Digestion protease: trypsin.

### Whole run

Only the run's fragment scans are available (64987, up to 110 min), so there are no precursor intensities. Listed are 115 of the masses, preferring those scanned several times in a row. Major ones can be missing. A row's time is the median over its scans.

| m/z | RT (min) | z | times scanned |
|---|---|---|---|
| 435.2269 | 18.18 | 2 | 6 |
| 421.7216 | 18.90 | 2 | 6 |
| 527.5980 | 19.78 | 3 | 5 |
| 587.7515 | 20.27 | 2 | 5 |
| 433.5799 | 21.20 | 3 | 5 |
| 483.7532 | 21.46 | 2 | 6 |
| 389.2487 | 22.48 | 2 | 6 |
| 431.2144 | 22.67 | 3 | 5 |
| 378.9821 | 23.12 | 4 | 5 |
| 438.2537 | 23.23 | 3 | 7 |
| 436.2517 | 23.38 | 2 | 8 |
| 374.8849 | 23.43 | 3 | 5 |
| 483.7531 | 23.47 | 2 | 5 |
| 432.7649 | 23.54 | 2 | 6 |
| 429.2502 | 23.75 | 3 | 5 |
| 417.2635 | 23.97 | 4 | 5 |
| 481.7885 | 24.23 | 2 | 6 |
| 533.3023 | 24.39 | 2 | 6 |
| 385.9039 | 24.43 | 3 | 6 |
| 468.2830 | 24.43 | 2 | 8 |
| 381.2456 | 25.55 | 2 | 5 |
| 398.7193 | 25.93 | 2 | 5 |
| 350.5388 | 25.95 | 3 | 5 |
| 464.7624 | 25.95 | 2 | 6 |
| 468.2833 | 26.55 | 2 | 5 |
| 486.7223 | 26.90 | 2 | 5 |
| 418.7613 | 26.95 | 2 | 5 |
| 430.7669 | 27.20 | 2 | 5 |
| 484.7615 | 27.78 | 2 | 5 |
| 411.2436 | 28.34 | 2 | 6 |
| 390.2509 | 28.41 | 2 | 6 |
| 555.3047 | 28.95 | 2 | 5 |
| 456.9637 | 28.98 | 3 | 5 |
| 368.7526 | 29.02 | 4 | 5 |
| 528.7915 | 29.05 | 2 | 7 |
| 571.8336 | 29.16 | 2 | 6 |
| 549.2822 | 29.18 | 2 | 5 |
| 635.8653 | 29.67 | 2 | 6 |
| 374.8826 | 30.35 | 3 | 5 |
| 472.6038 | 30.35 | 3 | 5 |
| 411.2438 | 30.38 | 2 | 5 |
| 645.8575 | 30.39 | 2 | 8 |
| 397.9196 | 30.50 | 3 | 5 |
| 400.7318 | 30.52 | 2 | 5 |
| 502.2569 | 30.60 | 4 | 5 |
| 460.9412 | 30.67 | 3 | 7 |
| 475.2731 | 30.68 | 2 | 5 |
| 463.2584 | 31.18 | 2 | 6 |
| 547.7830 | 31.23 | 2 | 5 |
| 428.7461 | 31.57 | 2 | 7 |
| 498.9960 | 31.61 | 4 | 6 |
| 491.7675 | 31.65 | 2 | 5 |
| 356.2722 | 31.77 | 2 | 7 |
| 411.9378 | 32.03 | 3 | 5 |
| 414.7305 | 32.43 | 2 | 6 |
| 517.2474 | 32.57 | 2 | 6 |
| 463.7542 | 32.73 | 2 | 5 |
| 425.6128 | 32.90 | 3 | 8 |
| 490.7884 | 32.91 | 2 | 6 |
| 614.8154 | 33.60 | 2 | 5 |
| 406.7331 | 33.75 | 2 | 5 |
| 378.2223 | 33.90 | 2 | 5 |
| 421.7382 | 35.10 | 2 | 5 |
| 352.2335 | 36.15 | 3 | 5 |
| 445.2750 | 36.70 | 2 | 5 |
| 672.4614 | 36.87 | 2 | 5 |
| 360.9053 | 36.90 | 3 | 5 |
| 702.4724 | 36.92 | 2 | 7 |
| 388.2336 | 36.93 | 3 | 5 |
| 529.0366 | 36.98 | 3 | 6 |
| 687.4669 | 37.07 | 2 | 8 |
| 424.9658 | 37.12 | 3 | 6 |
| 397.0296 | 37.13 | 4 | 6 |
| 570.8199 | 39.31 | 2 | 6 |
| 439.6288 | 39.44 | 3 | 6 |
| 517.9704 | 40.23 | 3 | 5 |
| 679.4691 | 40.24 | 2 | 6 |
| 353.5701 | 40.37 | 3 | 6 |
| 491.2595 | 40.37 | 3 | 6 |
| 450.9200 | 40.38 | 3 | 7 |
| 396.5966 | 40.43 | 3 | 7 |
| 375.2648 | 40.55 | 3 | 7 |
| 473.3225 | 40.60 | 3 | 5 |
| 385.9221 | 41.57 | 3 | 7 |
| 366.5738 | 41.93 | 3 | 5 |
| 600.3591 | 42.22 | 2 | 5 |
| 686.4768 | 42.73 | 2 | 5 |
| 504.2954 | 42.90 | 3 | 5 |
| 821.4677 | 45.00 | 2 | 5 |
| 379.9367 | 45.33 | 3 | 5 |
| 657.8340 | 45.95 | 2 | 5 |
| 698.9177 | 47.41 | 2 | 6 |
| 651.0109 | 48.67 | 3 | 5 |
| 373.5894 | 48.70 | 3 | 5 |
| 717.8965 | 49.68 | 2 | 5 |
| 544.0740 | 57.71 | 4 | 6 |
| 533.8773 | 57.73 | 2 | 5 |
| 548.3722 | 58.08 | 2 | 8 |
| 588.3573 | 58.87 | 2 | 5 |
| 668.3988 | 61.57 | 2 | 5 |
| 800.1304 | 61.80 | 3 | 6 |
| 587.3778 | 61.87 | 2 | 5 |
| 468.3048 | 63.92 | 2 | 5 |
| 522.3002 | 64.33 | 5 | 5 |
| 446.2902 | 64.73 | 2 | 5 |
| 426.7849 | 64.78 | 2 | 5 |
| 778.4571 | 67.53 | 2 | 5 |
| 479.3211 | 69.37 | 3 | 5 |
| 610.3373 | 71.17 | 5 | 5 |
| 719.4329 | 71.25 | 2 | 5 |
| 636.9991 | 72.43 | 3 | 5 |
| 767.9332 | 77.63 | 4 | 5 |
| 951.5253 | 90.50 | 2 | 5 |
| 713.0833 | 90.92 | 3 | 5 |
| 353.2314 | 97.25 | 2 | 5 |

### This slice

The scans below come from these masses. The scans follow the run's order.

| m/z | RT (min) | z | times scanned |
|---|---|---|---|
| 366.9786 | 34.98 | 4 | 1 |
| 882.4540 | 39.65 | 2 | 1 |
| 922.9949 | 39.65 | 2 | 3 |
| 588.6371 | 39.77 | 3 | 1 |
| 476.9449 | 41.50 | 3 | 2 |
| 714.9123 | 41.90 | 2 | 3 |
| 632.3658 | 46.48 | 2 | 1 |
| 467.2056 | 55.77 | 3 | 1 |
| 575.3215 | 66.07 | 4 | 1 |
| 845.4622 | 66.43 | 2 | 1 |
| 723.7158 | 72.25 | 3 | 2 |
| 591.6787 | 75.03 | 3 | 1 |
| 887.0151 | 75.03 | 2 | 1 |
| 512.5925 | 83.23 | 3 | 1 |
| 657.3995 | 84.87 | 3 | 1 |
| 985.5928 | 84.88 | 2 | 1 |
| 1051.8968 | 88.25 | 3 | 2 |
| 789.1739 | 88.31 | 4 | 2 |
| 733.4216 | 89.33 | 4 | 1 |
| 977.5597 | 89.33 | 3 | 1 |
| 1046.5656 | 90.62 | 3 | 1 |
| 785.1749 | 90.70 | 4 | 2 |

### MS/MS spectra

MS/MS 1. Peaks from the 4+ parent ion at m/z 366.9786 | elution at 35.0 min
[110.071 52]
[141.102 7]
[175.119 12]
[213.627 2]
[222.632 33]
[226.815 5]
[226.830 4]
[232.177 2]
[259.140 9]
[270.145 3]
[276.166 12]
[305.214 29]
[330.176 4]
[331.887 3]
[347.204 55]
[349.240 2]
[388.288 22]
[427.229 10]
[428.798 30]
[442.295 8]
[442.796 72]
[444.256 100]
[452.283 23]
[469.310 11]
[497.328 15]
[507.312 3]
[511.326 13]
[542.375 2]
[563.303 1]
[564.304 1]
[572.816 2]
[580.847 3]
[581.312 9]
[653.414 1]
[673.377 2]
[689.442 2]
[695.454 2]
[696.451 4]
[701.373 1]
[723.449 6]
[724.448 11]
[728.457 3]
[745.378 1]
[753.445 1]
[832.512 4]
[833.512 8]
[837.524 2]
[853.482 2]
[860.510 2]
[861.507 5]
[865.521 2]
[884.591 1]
Candidate: [TMTpro]-FK[TMTpro]HPATR
Reliability: 99%
Other possibilities: none in contention
Fragment ions:
immonium H 110.071
y1 175.119
y4-H2O²⁺ 213.627
y4²⁺ 222.632
y2-NH3 259.140
internal PAT 270.145
y2 276.166
whole tag 305.214
y3-NH3 330.176
y3 347.204
y4-NH3 427.229
b2²⁺ 442.796
y4 444.256
b1 452.283
y6²⁺ 507.312
b3²⁺ 511.326
y5-H2O 563.303
y5 581.312
b2 884.591

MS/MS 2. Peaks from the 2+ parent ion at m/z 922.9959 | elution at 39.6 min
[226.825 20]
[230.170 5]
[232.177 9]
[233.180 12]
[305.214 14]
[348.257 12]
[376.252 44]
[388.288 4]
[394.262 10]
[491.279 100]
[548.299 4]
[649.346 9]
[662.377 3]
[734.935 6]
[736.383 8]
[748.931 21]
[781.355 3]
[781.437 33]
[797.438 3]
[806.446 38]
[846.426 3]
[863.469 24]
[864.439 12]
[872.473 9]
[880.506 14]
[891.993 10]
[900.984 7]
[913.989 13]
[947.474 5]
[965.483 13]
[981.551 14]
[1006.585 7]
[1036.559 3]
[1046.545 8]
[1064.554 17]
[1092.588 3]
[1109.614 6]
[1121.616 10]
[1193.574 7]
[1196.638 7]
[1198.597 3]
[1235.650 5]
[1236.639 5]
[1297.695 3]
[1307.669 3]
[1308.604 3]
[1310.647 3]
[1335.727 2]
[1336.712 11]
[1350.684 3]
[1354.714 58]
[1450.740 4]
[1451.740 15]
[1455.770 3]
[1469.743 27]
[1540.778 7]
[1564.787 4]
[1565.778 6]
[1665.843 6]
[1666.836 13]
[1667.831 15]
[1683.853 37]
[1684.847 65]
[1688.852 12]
Candidate: [TMTpro]-AN[Deamidated]GTSQTVK[TMTpro]DNT
Reliability: 99%
Other possibilities: none in contention
Fragment ions:
whole tag 305.214
a1 348.257
b1 376.252
b2 491.279
b3 548.299
b4 649.346
internal K[TMTpro]DN 662.377
b5 736.383
b9²⁺ 748.931
y4 781.437
b10-H2O²⁺ 797.438
b10²⁺ 806.446
b6-H2O 846.426
b11²⁺ 863.469
b6 864.439
y5 880.506
p-H2O²⁺ 913.989
b7-H2O 947.474
b7 965.483
y6 981.551
a8 1036.559
b8-H2O 1046.545
b8 1064.554
y7-NH3 1092.588
y7 1109.614
y8 1196.638
y9 1297.695
y10-H2O 1336.712
y10 1354.714
y11-H2O 1451.740
y11 1469.743

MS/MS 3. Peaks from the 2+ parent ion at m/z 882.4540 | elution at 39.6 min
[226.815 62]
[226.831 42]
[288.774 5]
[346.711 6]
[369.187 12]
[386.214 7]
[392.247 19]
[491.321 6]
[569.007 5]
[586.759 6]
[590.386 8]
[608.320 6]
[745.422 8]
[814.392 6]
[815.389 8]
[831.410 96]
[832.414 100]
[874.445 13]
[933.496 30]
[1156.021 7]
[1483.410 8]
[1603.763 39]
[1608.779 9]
Candidate: [TMTpro]-SVVNNDPQGYPNR
Reliability: 90%
Other possibilities: none in contention
Fragment ions:
y3-NH3 369.187
y3 386.214
b1 392.247
b2 491.321
b3 590.386
y7-NH3 814.392
y7 831.410
y7+i 832.414
b6 933.496

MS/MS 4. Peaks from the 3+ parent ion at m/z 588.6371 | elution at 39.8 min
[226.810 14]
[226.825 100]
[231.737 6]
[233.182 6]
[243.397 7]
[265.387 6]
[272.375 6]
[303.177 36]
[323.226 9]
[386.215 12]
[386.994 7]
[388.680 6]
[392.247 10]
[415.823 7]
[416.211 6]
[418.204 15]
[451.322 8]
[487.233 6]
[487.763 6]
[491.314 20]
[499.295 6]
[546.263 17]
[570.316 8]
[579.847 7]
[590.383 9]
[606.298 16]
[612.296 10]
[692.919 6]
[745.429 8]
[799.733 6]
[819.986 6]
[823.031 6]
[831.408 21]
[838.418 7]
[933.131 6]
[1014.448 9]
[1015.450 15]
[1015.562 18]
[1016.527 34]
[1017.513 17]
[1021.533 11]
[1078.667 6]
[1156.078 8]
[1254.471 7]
The same neutral mass as scan 3, at another charge and at about the same time. Recurring here: that scan's b1, b2, b3, y3 and y7.
Candidate: [TMTpro]-SVVNNDPQGYPNR
Reliability: 99%
Other possibilities: none in contention
Fragment ions:
y3 386.215
b1 392.247
y7²⁺ 416.211
b2 491.314
b3 590.383
y5 606.298
y7 831.408

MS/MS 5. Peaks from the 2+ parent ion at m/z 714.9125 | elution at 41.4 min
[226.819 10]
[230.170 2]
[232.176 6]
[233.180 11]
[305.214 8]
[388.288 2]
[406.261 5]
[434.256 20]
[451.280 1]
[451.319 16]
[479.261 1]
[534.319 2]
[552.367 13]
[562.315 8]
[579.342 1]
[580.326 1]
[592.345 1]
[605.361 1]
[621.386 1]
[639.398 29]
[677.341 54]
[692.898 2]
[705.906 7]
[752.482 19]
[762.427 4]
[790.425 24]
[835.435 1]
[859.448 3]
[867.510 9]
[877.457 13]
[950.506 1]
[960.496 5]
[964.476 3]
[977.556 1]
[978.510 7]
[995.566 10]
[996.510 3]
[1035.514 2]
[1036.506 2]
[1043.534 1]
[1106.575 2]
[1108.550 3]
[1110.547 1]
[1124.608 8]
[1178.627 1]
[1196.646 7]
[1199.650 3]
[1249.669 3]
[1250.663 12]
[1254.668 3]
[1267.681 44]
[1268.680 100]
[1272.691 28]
Candidate: [TMTpro]-EQDISTK[TMTpro]
Reliability: 99%
Other possibilities: none in contention
Fragment ions:
whole tag 305.214
a1 406.261
b1 434.256
y1 451.319
a2 534.319
y2 552.367
b2 562.315
y3-H2O 621.386
y3 639.398
b3 677.341
p-H2O²⁺ 705.906
y4 752.482
a4 762.427
b4 790.425
b5-H2O 859.448
y5 867.510
b5 877.457
a6 950.506
b6-H2O 960.496
y6-H2O 977.556
b6 978.510
y6 995.566

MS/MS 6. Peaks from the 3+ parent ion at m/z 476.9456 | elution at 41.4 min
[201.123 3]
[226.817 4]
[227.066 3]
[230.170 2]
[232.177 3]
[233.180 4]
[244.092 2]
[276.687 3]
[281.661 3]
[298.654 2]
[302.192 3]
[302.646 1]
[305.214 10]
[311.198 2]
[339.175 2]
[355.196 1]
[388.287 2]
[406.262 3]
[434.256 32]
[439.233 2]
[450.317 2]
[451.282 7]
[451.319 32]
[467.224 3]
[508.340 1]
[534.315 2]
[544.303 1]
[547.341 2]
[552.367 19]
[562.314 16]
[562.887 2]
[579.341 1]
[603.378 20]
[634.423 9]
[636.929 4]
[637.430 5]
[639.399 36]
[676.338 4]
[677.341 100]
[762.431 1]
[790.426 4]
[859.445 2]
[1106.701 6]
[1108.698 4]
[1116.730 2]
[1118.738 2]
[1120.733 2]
Same neutral mass as scan 5, in a different charge state and at about the same time. Shared peaks include scan 5's b1, b2, b3, b4, y1, y2 and y3.
Candidate: [TMTpro]-EQDISTK[TMTpro]
Reliability: 99%
Other possibilities: none in contention
Fragment ions:
internal IS 201.123
internal QD 244.092
y2²⁺ 276.687
whole tag 305.214
y3-H2O²⁺ 311.198
a1 406.262
b1 434.256
y1 451.319
a2 534.315
b2-H2O 544.303
y2 552.367
b2 562.314
y3 639.399
b3 677.341
a4 762.431
b4 790.426
b5-H2O 859.445

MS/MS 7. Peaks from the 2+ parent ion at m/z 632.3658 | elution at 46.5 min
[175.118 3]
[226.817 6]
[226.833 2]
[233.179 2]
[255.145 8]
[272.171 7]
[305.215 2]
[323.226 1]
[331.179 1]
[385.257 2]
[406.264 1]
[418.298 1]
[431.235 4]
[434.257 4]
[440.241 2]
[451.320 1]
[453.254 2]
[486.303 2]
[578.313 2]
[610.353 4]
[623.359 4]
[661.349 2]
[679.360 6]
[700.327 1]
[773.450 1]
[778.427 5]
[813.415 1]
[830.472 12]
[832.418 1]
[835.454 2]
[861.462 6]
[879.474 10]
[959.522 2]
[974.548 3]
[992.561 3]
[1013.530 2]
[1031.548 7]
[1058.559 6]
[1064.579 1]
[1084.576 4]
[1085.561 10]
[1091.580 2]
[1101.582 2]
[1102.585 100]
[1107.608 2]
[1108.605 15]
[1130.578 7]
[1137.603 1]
Candidate: [TMTpro]-EGSTVTIPR
Reliability: 99%
Other possibilities: none in contention
Fragment ions:
y1 175.118
y2-NH3 255.145
y2 272.171
whole tag 305.215
y3 385.257
a1 406.264
b1 434.257
y4 486.303
b3 578.313
p-H2O²⁺ 623.359
b4-H2O 661.349
b4 679.360
y7 773.450
b5 778.427
y8 830.472
b6-H2O 861.462
b6 879.474
b7-H2O 974.548
b7 992.561

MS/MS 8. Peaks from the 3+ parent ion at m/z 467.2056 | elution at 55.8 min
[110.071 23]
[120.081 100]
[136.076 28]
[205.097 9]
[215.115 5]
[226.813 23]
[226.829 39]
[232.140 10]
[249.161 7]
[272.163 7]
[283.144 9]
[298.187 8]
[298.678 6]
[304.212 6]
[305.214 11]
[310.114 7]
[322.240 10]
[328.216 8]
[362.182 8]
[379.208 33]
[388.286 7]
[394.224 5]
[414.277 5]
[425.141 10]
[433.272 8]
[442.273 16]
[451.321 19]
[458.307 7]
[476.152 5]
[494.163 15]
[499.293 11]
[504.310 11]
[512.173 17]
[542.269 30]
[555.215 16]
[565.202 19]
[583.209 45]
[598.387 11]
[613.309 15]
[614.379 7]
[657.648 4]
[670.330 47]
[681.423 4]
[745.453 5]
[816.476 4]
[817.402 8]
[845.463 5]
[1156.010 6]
Candidate: HGDDSAFGAYFGR
Reliability: 99%
Other possibilities: none in contention
Fragment ions:
immonium H 110.071
immonium F 120.081
immonium Y 136.076
internal FG 205.097
y2-NH3 215.115
y2 232.140
b3 310.114
y3-NH3 362.182
y3 379.208
b4 425.141
b5-H2O 494.163
b5 512.173
y4 542.269
a6 555.215
b6-H2O 565.202
b6 583.209
y5 613.309
y6 670.330
y7 817.402

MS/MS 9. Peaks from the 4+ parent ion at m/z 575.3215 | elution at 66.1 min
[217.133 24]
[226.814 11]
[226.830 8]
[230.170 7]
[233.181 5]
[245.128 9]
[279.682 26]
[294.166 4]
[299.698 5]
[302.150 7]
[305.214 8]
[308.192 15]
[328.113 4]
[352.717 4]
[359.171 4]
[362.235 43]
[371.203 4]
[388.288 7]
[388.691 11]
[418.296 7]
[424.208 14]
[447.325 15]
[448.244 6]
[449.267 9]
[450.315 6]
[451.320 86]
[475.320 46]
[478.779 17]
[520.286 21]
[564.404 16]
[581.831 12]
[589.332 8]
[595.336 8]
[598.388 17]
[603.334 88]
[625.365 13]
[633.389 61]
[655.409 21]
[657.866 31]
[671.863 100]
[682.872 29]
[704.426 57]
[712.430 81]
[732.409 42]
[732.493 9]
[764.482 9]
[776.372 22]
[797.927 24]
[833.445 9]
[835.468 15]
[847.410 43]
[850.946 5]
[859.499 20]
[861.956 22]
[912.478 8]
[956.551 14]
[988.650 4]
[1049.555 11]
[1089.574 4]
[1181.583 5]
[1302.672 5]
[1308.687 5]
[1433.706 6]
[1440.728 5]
Candidate: [TMTpro]-GITGAMVDRHPFGGFK[TMTpro]
Reliability: 99%
Other possibilities: none in contention
Fragment ions:
internal PF-CO 217.133
internal PF 245.128
internal RH 294.166
y2²⁺ 299.698
internal PFG 302.150
whole tag 305.214
internal PFGG 359.171
b1 362.235
internal VDR 371.203
a2 447.325
b10³⁺ 448.244
y1 451.320
b2 475.320
y6²⁺ 478.779
y2 598.388
b9²⁺ 603.334
y8²⁺ 625.365
b4 633.389
y3 655.409
b10²⁺ 671.863
y9²⁺ 682.872
b5 704.426
y4 712.430
y10²⁺ 732.409
y11²⁺ 797.927
y12²⁺ 833.445
b6 835.468
b14²⁺ 850.946
y5 859.499
y13²⁺ 861.956
y14²⁺ 912.478
y6 956.551
b8 1049.555

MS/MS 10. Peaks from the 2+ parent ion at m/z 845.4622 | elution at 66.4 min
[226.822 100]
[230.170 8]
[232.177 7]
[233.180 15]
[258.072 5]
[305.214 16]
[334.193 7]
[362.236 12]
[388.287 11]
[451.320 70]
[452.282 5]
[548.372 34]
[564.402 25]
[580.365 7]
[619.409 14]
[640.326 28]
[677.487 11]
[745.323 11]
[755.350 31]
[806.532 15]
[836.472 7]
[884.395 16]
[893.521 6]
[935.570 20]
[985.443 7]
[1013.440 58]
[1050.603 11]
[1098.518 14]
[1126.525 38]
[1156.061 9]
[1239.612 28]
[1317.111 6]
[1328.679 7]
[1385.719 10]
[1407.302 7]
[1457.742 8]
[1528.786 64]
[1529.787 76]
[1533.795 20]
Candidate: none found

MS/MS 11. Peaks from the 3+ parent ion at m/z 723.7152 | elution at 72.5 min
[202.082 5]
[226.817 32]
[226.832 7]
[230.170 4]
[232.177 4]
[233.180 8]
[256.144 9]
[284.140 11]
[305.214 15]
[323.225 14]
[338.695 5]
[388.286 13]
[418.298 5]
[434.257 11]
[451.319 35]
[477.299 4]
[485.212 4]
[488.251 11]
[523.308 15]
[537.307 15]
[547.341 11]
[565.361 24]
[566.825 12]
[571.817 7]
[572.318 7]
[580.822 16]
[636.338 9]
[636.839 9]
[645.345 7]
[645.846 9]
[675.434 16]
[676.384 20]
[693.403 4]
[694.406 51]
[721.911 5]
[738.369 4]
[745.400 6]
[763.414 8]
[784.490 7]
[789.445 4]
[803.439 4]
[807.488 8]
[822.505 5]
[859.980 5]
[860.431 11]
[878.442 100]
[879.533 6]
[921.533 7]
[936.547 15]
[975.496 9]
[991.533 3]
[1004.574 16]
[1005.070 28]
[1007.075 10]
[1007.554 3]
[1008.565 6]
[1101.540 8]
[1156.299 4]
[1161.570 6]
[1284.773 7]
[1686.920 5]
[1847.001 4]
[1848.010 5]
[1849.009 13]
Candidate: [TMTpro]-Q[Deamidated]LESDPWSNIENK[TMTpro]
Reliability: 99%
Other possibilities: none in contention
Fragment ions:
internal SN 202.082
internal PW-CO 256.144
internal PW 284.140
whole tag 305.214
b1 434.257
y1 451.319
internal PWSN 485.212
b2 547.341
y2 565.361
b3 676.384
y3 694.406
y10-H2O²⁺ 738.369
b4-H2O 745.400
b4 763.414
y4 807.488
b5-H2O 860.431
b5 878.442
y5 921.533
b6 975.496
y6-NH3 991.533
y6 1008.565
b7 1161.570

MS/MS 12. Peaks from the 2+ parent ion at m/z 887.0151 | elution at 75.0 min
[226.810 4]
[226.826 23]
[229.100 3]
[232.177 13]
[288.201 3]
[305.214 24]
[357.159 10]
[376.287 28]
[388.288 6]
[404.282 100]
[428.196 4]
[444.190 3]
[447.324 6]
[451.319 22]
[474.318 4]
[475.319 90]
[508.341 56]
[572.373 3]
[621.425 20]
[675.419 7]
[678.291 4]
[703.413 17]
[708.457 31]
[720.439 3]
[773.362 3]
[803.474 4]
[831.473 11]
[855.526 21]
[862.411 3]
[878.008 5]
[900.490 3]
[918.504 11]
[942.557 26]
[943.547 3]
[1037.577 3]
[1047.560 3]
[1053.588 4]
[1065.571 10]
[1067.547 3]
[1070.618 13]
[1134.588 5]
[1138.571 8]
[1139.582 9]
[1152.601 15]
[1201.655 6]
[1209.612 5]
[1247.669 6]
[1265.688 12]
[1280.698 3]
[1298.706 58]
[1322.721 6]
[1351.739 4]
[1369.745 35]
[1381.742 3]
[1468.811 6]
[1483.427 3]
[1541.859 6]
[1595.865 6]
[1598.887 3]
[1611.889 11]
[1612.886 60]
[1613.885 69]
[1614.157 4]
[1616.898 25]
Candidate: [TMTpro]-VAPMQSFSLGK[TMTpro]
Reliability: 99%
Other possibilities: none in contention
Fragment ions:
internal PM 229.100
whole tag 305.214
internal PMQ 357.159
a1 376.287
b1 404.282
internal APMQ 428.196
internal PMQS 444.190
a2 447.324
y1 451.319
b2 475.319
y2 508.341
b3 572.373
y3 621.425
a4 675.419
internal PMQSFS 678.291
b4 703.413
y4 708.457
a5 803.474
b5 831.473
y5 855.526
p-H2O²⁺ 878.008
b6-H2O 900.490
b6 918.504
y6 942.557
a7 1037.577
b7-H2O 1047.560
y7-NH3 1053.588
b7 1065.571
y7 1070.618
b8-H2O 1134.588
b8 1152.601
y8 1201.655
b9-H2O 1247.669
b9 1265.688
y9-H2O 1280.698
y9 1298.706
b10 1322.721
y10-H2O 1351.739
y10 1369.745

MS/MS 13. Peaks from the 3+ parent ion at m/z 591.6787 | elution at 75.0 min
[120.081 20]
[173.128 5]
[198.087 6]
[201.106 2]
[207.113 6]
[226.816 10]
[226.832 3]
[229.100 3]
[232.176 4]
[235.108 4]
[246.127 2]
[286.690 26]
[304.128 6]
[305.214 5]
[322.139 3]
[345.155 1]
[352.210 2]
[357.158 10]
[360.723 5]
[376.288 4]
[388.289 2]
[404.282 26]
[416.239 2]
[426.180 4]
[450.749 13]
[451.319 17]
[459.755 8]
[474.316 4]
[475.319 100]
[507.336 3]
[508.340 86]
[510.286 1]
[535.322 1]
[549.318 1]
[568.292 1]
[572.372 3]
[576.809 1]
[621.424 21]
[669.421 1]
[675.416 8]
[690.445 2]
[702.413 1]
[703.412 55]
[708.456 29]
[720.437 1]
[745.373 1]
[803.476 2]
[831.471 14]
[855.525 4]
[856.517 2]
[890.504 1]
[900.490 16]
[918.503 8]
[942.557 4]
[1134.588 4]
The same neutral mass as scan 12, at another charge and at about the same time. The peaks in common include scan 12's b5, b6, y1, y2, y3, y4, y5 and y6.
Candidate: [TMTpro]-VAPMQSFSLGK[TMTpro]
Reliability: 99%
Other possibilities: none in contention
Fragment ions:
immonium F 120.081
internal PM-CO 201.106
internal SF-CO 207.113
internal PM 229.100
internal SF 235.108
internal SFS-H2O 304.128
whole tag 305.214
internal SFS 322.139
internal PMQ 357.158
a1 376.288
b1 404.282
y1 451.319
b2 475.319
y2 508.340
b3 572.372
y3 621.424
a4 675.416
y4-H2O 690.445
b4 703.412
y4 708.456
a5 803.476
b5 831.471
y5 855.525
a6 890.504
b6-H2O 900.490
b6 918.503
y6 942.557
b8-H2O 1134.588

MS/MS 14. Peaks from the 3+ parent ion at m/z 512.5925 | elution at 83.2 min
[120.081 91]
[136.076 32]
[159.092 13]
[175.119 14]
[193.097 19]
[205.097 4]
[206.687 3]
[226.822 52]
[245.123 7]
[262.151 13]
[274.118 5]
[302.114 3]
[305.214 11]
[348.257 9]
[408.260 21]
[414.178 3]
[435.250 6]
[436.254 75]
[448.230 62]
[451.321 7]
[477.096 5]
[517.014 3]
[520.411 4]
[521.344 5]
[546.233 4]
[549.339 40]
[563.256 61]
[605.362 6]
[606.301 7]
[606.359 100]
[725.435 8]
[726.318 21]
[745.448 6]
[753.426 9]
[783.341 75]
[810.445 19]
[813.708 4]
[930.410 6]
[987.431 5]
Candidate: [TMTpro]-MLGFGYDWSR
Reliability: 99%
Other possibilities: none in contention
Fragment ions:
immonium F 120.081
immonium Y 136.076
immonium W 159.092
y1 175.119
internal GF 205.097
y2-NH3 245.123
y2 262.151
internal WS 274.118
internal DW 302.114
whole tag 305.214
a1 408.260
b1 436.254
y3 448.230
a2 521.344
y4-NH3 546.233
b2 549.339
y4 563.256
b3 606.359
a4 725.435
y5 726.318
b4 753.426
y6 783.341
b5 810.445
y7 930.410
y8 987.431

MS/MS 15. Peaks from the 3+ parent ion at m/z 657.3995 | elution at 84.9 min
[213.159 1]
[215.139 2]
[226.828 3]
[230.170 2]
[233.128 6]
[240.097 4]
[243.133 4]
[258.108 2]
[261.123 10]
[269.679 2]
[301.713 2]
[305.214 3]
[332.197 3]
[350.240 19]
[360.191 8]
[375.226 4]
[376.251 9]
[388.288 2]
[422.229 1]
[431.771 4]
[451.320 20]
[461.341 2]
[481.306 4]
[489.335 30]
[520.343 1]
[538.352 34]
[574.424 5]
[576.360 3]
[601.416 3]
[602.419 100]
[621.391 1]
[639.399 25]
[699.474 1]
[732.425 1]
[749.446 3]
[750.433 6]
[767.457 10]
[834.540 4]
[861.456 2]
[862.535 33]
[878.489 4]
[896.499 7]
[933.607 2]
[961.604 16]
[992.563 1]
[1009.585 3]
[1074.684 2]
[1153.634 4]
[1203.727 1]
Candidate: [TMTpro]-ALIPYVIEQTSK[TMTpro]
Reliability: 99%
Other possibilities: none in contention
Fragment ions:
internal VI 213.159
internal IE-CO 215.139
internal PY-CO 233.128
internal EQ-H2O 240.097
internal IE 243.133
internal EQ 258.108
internal PY 261.123
y2²⁺ 269.679
whole tag 305.214
internal PYV 360.191
y4-H2O²⁺ 375.226
b1 376.251
y1 451.320
a2 461.341
b2 489.335
y2-H2O 520.343
y2 538.352
a3 574.424
b3 602.419
y3-H2O 621.391
y3 639.399
b4 699.474
y10-H2O²⁺ 732.425
y4-H2O 749.446
y4-NH3 750.433
y4 767.457
a5 834.540
b5 862.535
y5-H2O 878.489
y5 896.499
a6 933.607
b6 961.604
y6-NH3 992.563
y6 1009.585
b7 1074.684
b8 1203.727

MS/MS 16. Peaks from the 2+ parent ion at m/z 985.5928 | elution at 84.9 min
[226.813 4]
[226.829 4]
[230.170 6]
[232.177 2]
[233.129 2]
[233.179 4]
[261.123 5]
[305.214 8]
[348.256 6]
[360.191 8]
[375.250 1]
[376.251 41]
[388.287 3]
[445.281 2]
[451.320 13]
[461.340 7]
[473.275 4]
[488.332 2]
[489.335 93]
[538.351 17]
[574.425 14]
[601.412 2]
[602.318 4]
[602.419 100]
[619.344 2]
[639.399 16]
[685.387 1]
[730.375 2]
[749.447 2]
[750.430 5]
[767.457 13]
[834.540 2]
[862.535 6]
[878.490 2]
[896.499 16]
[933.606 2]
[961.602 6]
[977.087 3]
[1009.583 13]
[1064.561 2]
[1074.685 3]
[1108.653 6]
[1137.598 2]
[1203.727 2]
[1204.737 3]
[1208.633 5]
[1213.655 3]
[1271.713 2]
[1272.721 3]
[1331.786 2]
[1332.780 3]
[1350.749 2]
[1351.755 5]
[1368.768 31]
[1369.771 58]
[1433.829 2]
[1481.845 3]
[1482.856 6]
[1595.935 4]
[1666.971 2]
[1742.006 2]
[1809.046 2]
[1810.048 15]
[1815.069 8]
The same neutral mass as scan 15, at another charge and at about the same time. Recurring here: that scan's b7, b8, y1, y2, y3, y4, y5 and y6.
Candidate: [TMTpro]-ALIPYVIEQTSK[TMTpro]
Reliability: 99%
Other possibilities: none in contention
Fragment ions:
internal PY-CO 233.129
internal PY 261.123
whole tag 305.214
a1 348.256
internal PYV 360.191
b1 376.251
y1 451.320
a2 461.340
internal IPYV 473.275
b2 489.335
y2 538.351
a3 574.425
internal PYVIE 602.318
b3 602.419
y3 639.399
internal PYVIEQ 730.375
y4-H2O 749.447
y4-NH3 750.430
y4 767.457
a5 834.540
b5 862.535
y5-H2O 878.490
y5 896.499
a6 933.606
b6 961.602
p-NH3²⁺ 977.087
y6 1009.583
b7 1074.685
y7 1108.653
b8 1203.727
b8+i 1204.737
y8 1271.713
y8+i 1272.721
b9 1331.786
b9+i 1332.780
y9-H2O 1350.749
y9 1368.768
y10 1481.845

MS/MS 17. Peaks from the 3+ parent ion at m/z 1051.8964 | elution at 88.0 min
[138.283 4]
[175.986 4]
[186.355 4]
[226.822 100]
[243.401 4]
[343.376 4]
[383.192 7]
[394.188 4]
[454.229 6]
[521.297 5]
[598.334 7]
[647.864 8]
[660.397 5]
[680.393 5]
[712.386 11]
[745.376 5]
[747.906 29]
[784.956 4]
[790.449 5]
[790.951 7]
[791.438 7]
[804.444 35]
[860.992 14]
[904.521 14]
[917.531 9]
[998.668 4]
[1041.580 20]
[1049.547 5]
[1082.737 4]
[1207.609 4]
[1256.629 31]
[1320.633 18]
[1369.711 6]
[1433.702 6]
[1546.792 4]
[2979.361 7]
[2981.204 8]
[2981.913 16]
Candidate: [TMTpro]-VQQMIHPGVEALLLPSPISVEM[Oxidation]SAMR
Reliability: 45%
Other possibilities: [TMTpro]-VQQMIHPGVEALLLPSPISVEMSAM[Oxidation]R [45%]
These differ only in where the modification sits.
Fragment ions, assuming the first:
internal PGVE 383.192
internal PGVEA 454.229
b6²⁺ 521.297
b8²⁺ 598.334
b9²⁺ 647.864
b3 660.397
b10²⁺ 712.386
b11²⁺ 747.906
b4 791.438
b12²⁺ 804.444
b13²⁺ 860.992
b5 904.521
b14²⁺ 917.531
b6 1041.580
y12-CH4SO 1256.629
y12 1320.633
y13-CH4SO 1369.711
y13 1433.702
y14 1546.792

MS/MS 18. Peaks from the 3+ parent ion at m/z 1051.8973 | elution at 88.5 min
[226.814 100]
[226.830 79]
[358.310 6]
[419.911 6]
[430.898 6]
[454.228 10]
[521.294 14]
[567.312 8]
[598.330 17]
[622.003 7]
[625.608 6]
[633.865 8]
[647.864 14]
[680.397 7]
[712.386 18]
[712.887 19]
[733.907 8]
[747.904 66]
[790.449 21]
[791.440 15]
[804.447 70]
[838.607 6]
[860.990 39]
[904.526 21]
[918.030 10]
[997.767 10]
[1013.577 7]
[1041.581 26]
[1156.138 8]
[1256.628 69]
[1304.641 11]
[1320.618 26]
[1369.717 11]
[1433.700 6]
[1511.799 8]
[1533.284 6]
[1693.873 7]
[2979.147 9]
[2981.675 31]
Candidate: [TMTpro]-VQQMIHPGVEALLLPSPISVEM[Oxidation]SAMR
Reliability: 45%
Other possibilities: [TMTpro]-VQQMIHPGVEALLLPSPISVEMSAM[Oxidation]R [40%]
These differ only in where the modification sits.
Fragment ions, assuming the first:
internal PGVEA 454.228
b6²⁺ 521.294
internal PGVEAL 567.312
b8²⁺ 598.330
b9²⁺ 647.864
b10²⁺ 712.386
b10²⁺+i 712.887
b11²⁺ 747.904
b4 791.440
b12²⁺ 804.447
b13²⁺ 860.990
b5 904.526
b6 1041.581
y12-CH4SO 1256.628
y12 1320.618
y13-CH4SO 1369.717
y13 1433.700

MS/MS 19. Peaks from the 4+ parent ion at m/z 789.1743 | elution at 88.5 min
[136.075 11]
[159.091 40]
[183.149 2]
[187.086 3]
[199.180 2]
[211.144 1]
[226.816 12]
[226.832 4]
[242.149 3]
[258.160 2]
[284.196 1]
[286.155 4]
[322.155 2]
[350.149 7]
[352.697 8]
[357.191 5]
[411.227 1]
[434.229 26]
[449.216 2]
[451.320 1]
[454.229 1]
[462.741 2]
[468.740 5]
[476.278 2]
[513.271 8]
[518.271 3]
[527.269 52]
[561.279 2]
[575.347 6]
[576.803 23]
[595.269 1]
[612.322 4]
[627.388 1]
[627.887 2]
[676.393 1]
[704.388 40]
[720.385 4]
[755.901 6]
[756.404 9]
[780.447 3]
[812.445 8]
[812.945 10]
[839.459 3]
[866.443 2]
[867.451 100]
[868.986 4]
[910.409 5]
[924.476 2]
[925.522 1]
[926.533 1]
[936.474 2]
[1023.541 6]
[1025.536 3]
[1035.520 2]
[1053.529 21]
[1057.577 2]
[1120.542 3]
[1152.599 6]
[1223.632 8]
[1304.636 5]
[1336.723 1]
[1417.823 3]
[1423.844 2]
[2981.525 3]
Candidate: [TMTpro]-VQQM[Oxidation]IHPGVEALLLPSPISVEMSAMR
Reliability: 90%
Other possibilities: none in contention
Fragment ions:
y5 595.269
b10²⁺ 720.385
b11²⁺ 755.901
b11²⁺+i 756.404
b12²⁺ 812.445
b12²⁺+i 812.945
b13²⁺ 868.986
y8 910.409
b14²⁺ 925.522
b6 1057.577
y10 1120.542
y12 1304.636
b22-H2O²⁺ 1336.723

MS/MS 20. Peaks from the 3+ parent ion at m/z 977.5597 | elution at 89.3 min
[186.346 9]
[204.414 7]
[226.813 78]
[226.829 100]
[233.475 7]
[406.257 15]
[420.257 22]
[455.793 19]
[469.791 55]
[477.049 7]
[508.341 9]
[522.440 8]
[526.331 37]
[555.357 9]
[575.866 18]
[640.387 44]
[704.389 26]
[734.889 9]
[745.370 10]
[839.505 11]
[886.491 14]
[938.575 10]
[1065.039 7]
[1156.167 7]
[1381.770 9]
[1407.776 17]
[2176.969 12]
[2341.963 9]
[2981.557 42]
Candidate: [TMTpro]-LHNGLVIVEMLPPIDVSQYGK[TMTpro]
Reliability: 90%
Other possibilities: none in contention
Fragment ions:
b5²⁺ 420.257
b6²⁺ 469.791
y2 508.341
b7²⁺ 526.331
b2 555.357
b8²⁺ 575.866
b9²⁺ 640.387
y10²⁺ 704.389
b5 839.505
y5 886.491
b6 938.575
y10 1407.776

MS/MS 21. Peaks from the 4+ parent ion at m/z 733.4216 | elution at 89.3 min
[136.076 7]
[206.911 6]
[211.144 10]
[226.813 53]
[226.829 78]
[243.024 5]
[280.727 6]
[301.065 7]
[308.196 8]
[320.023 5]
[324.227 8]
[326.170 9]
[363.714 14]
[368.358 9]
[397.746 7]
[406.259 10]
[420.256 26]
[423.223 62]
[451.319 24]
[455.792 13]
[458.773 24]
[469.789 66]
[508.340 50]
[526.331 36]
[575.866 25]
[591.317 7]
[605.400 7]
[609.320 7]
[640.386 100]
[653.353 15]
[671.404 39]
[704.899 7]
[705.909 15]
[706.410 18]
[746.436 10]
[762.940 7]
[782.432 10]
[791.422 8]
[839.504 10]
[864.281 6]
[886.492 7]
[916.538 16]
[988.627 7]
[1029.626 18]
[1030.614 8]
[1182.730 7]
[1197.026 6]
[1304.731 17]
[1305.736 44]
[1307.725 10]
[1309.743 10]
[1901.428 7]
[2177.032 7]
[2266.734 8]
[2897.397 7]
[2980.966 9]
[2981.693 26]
The same neutral mass as scan 20, in a different charge state and at about the same time. The peaks in common include that scan's b5, b5²⁺, b6²⁺, b7²⁺, b8²⁺, b9²⁺, y2 and y5.
Candidate: [TMTpro]-LHNGLVIVEMLPPIDVSQYGK[TMTpro]
Reliability: 99%
Other possibilities: none in contention
Fragment ions:
immonium Y 136.076
internal LP 211.144
internal LPP 308.196
internal PID 326.170
b4²⁺ 363.714
b5²⁺ 420.256
internal PPID 423.223
y1 451.319
b6²⁺ 469.789
y2 508.340
b7²⁺ 526.331
b8²⁺ 575.866
internal PPIDVS 609.320
b9²⁺ 640.386
y3 671.404
b10²⁺ 705.909
b10²⁺+i 706.410
y4-NH3 782.432
b5 839.504
y5 886.492

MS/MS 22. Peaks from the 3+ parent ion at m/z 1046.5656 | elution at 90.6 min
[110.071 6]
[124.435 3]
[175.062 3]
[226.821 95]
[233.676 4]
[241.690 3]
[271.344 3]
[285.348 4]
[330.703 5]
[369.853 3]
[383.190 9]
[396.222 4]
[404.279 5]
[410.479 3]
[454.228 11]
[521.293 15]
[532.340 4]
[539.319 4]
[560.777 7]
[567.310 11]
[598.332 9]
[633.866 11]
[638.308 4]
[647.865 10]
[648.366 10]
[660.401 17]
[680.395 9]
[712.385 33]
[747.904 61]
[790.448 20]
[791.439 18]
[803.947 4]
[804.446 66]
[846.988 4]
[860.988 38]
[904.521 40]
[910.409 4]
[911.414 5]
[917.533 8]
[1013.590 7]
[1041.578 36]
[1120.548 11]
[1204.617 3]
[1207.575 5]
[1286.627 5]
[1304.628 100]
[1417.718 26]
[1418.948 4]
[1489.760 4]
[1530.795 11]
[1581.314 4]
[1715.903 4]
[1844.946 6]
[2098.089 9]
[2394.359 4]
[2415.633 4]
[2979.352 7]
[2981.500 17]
Against scan 19, this peptide measures about 15.99 Da lighter. Shared peaks include that scan's y8, y10 and y12. Moved by the same mass, divided by the ion's charge: scan 19's b6 to 1041.578, b10²⁺ to 712.385, b11²⁺ to 747.904, b12²⁺ to 804.446, b13²⁺ to 860.988.
Candidate: [TMTpro]-VQQMIHPGVEALLLPSPISVEMSAMR
Reliability: 99%
Other possibilities: none in contention
Fragment ions:
immonium H 110.071
internal PGVE 383.190
b1 404.279
internal PGVEA 454.228
b6²⁺ 521.293
b2 532.340
y10²⁺ 560.777
internal PGVEAL 567.310
b8²⁺ 598.332
b9²⁺ 647.865
b9²⁺+i 648.366
b3 660.401
b10²⁺ 712.385
b11²⁺ 747.904
b4 791.439
b12²⁺ 804.446
b13²⁺ 860.988
b5 904.521
y8 910.409
b14²⁺ 917.533
a6 1013.590
b6 1041.578
y10 1120.548
y11 1207.575
y12-H2O 1286.627
y12 1304.628
y13 1417.718
y14 1530.795

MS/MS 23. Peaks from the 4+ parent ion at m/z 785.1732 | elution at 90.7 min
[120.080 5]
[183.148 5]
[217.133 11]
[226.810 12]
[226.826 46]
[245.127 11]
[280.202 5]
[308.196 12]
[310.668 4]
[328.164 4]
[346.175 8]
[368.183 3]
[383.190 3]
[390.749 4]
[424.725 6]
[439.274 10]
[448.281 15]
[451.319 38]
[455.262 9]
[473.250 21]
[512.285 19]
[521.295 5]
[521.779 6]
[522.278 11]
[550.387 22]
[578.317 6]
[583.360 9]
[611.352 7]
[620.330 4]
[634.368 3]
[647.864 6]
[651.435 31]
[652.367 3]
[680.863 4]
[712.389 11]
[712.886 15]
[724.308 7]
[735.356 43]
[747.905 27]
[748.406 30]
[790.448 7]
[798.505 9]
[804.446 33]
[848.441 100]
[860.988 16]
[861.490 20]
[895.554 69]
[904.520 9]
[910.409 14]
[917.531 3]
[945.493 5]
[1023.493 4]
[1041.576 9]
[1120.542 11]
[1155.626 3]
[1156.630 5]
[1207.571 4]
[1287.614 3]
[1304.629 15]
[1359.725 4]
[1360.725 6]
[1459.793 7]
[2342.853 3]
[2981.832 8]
The same neutral mass as scan 22, at another charge and at about the same time. Recurring here: scan 22's b11²⁺, b12²⁺, b13²⁺, b14²⁺, y8, y10, y11 and y12.
Candidate: [TMTpro]-VQQMIHPGVEALLLPSPISVEMSAMR
Reliability: 99%
Other possibilities: none in contention
Fragment ions:
internal PGVE 383.190
b6-H2O²⁺ 512.285
b6²⁺ 521.295
b9²⁺ 647.864
b10²⁺ 712.389
b10²⁺+i 712.886
y6 724.308
b11²⁺ 747.905
b11²⁺+i 748.406
b12²⁺ 804.446
b13²⁺ 860.988
b13²⁺+i 861.490
b5 904.520
y8 910.409
b14²⁺ 917.531
y9 1023.493
b6 1041.576
y10 1120.542
y11 1207.571
y12-NH3 1287.614
y12 1304.629
Further peaks fit a co-eluting peptide: [TMTpro]-NNSDLPPLFGVPFTVK[TMTpro] (3+), giving y1 451.319, y2 550.387, b3 620.330, y3 651.435, b4 735.356, y4 798.505, b5 848.441, y5 895.554, b6 945.493, b8 1155.626, b10 1359.725

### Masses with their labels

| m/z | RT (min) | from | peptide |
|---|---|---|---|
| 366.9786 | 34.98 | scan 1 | [TMTpro]-FK[TMTpro]HPATR |
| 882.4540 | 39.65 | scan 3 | [TMTpro]-SVVNNDPQGYPNR |
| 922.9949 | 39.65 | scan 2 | [TMTpro]-AN[Deamidated]GTSQTVK[TMTpro]DNT |
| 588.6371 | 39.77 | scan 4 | [TMTpro]-SVVNNDPQGYPNR |
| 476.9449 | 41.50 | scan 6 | [TMTpro]-EQDISTK[TMTpro] |
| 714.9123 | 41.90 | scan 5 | [TMTpro]-EQDISTK[TMTpro] |
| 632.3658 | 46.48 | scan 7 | [TMTpro]-EGSTVTIPR |
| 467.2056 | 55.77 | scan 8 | HGDDSAFGAYFGR |
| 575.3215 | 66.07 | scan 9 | [TMTpro]-GITGAMVDRHPFGGFK[TMTpro] |
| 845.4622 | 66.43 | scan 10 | unlabelled |
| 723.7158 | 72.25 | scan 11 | [TMTpro]-Q[Deamidated]LESDPWSNIENK[TMTpro] |
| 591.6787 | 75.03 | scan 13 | [TMTpro]-VAPMQSFSLGK[TMTpro] |
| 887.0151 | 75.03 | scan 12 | [TMTpro]-VAPMQSFSLGK[TMTpro] |
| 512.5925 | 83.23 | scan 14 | [TMTpro]-MLGFGYDWSR |
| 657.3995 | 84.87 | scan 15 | [TMTpro]-ALIPYVIEQTSK[TMTpro] |
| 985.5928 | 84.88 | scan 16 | [TMTpro]-ALIPYVIEQTSK[TMTpro] |
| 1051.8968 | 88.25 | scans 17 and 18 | [TMTpro]-VQQMIHPGVEALLLPSPISVEM[Oxidation]SAMR (site uncertain) |
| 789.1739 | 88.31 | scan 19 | [TMTpro]-VQQM[Oxidation]IHPGVEALLLPSPISVEMSAMR |
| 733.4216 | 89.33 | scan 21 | [TMTpro]-LHNGLVIVEMLPPIDVSQYGK[TMTpro] |
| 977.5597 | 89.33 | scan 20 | [TMTpro]-LHNGLVIVEMLPPIDVSQYGK[TMTpro] |
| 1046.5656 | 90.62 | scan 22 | [TMTpro]-VQQMIHPGVEALLLPSPISVEMSAMR |
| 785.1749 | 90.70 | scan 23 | [TMTpro]-VQQMIHPGVEALLLPSPISVEMSAMR |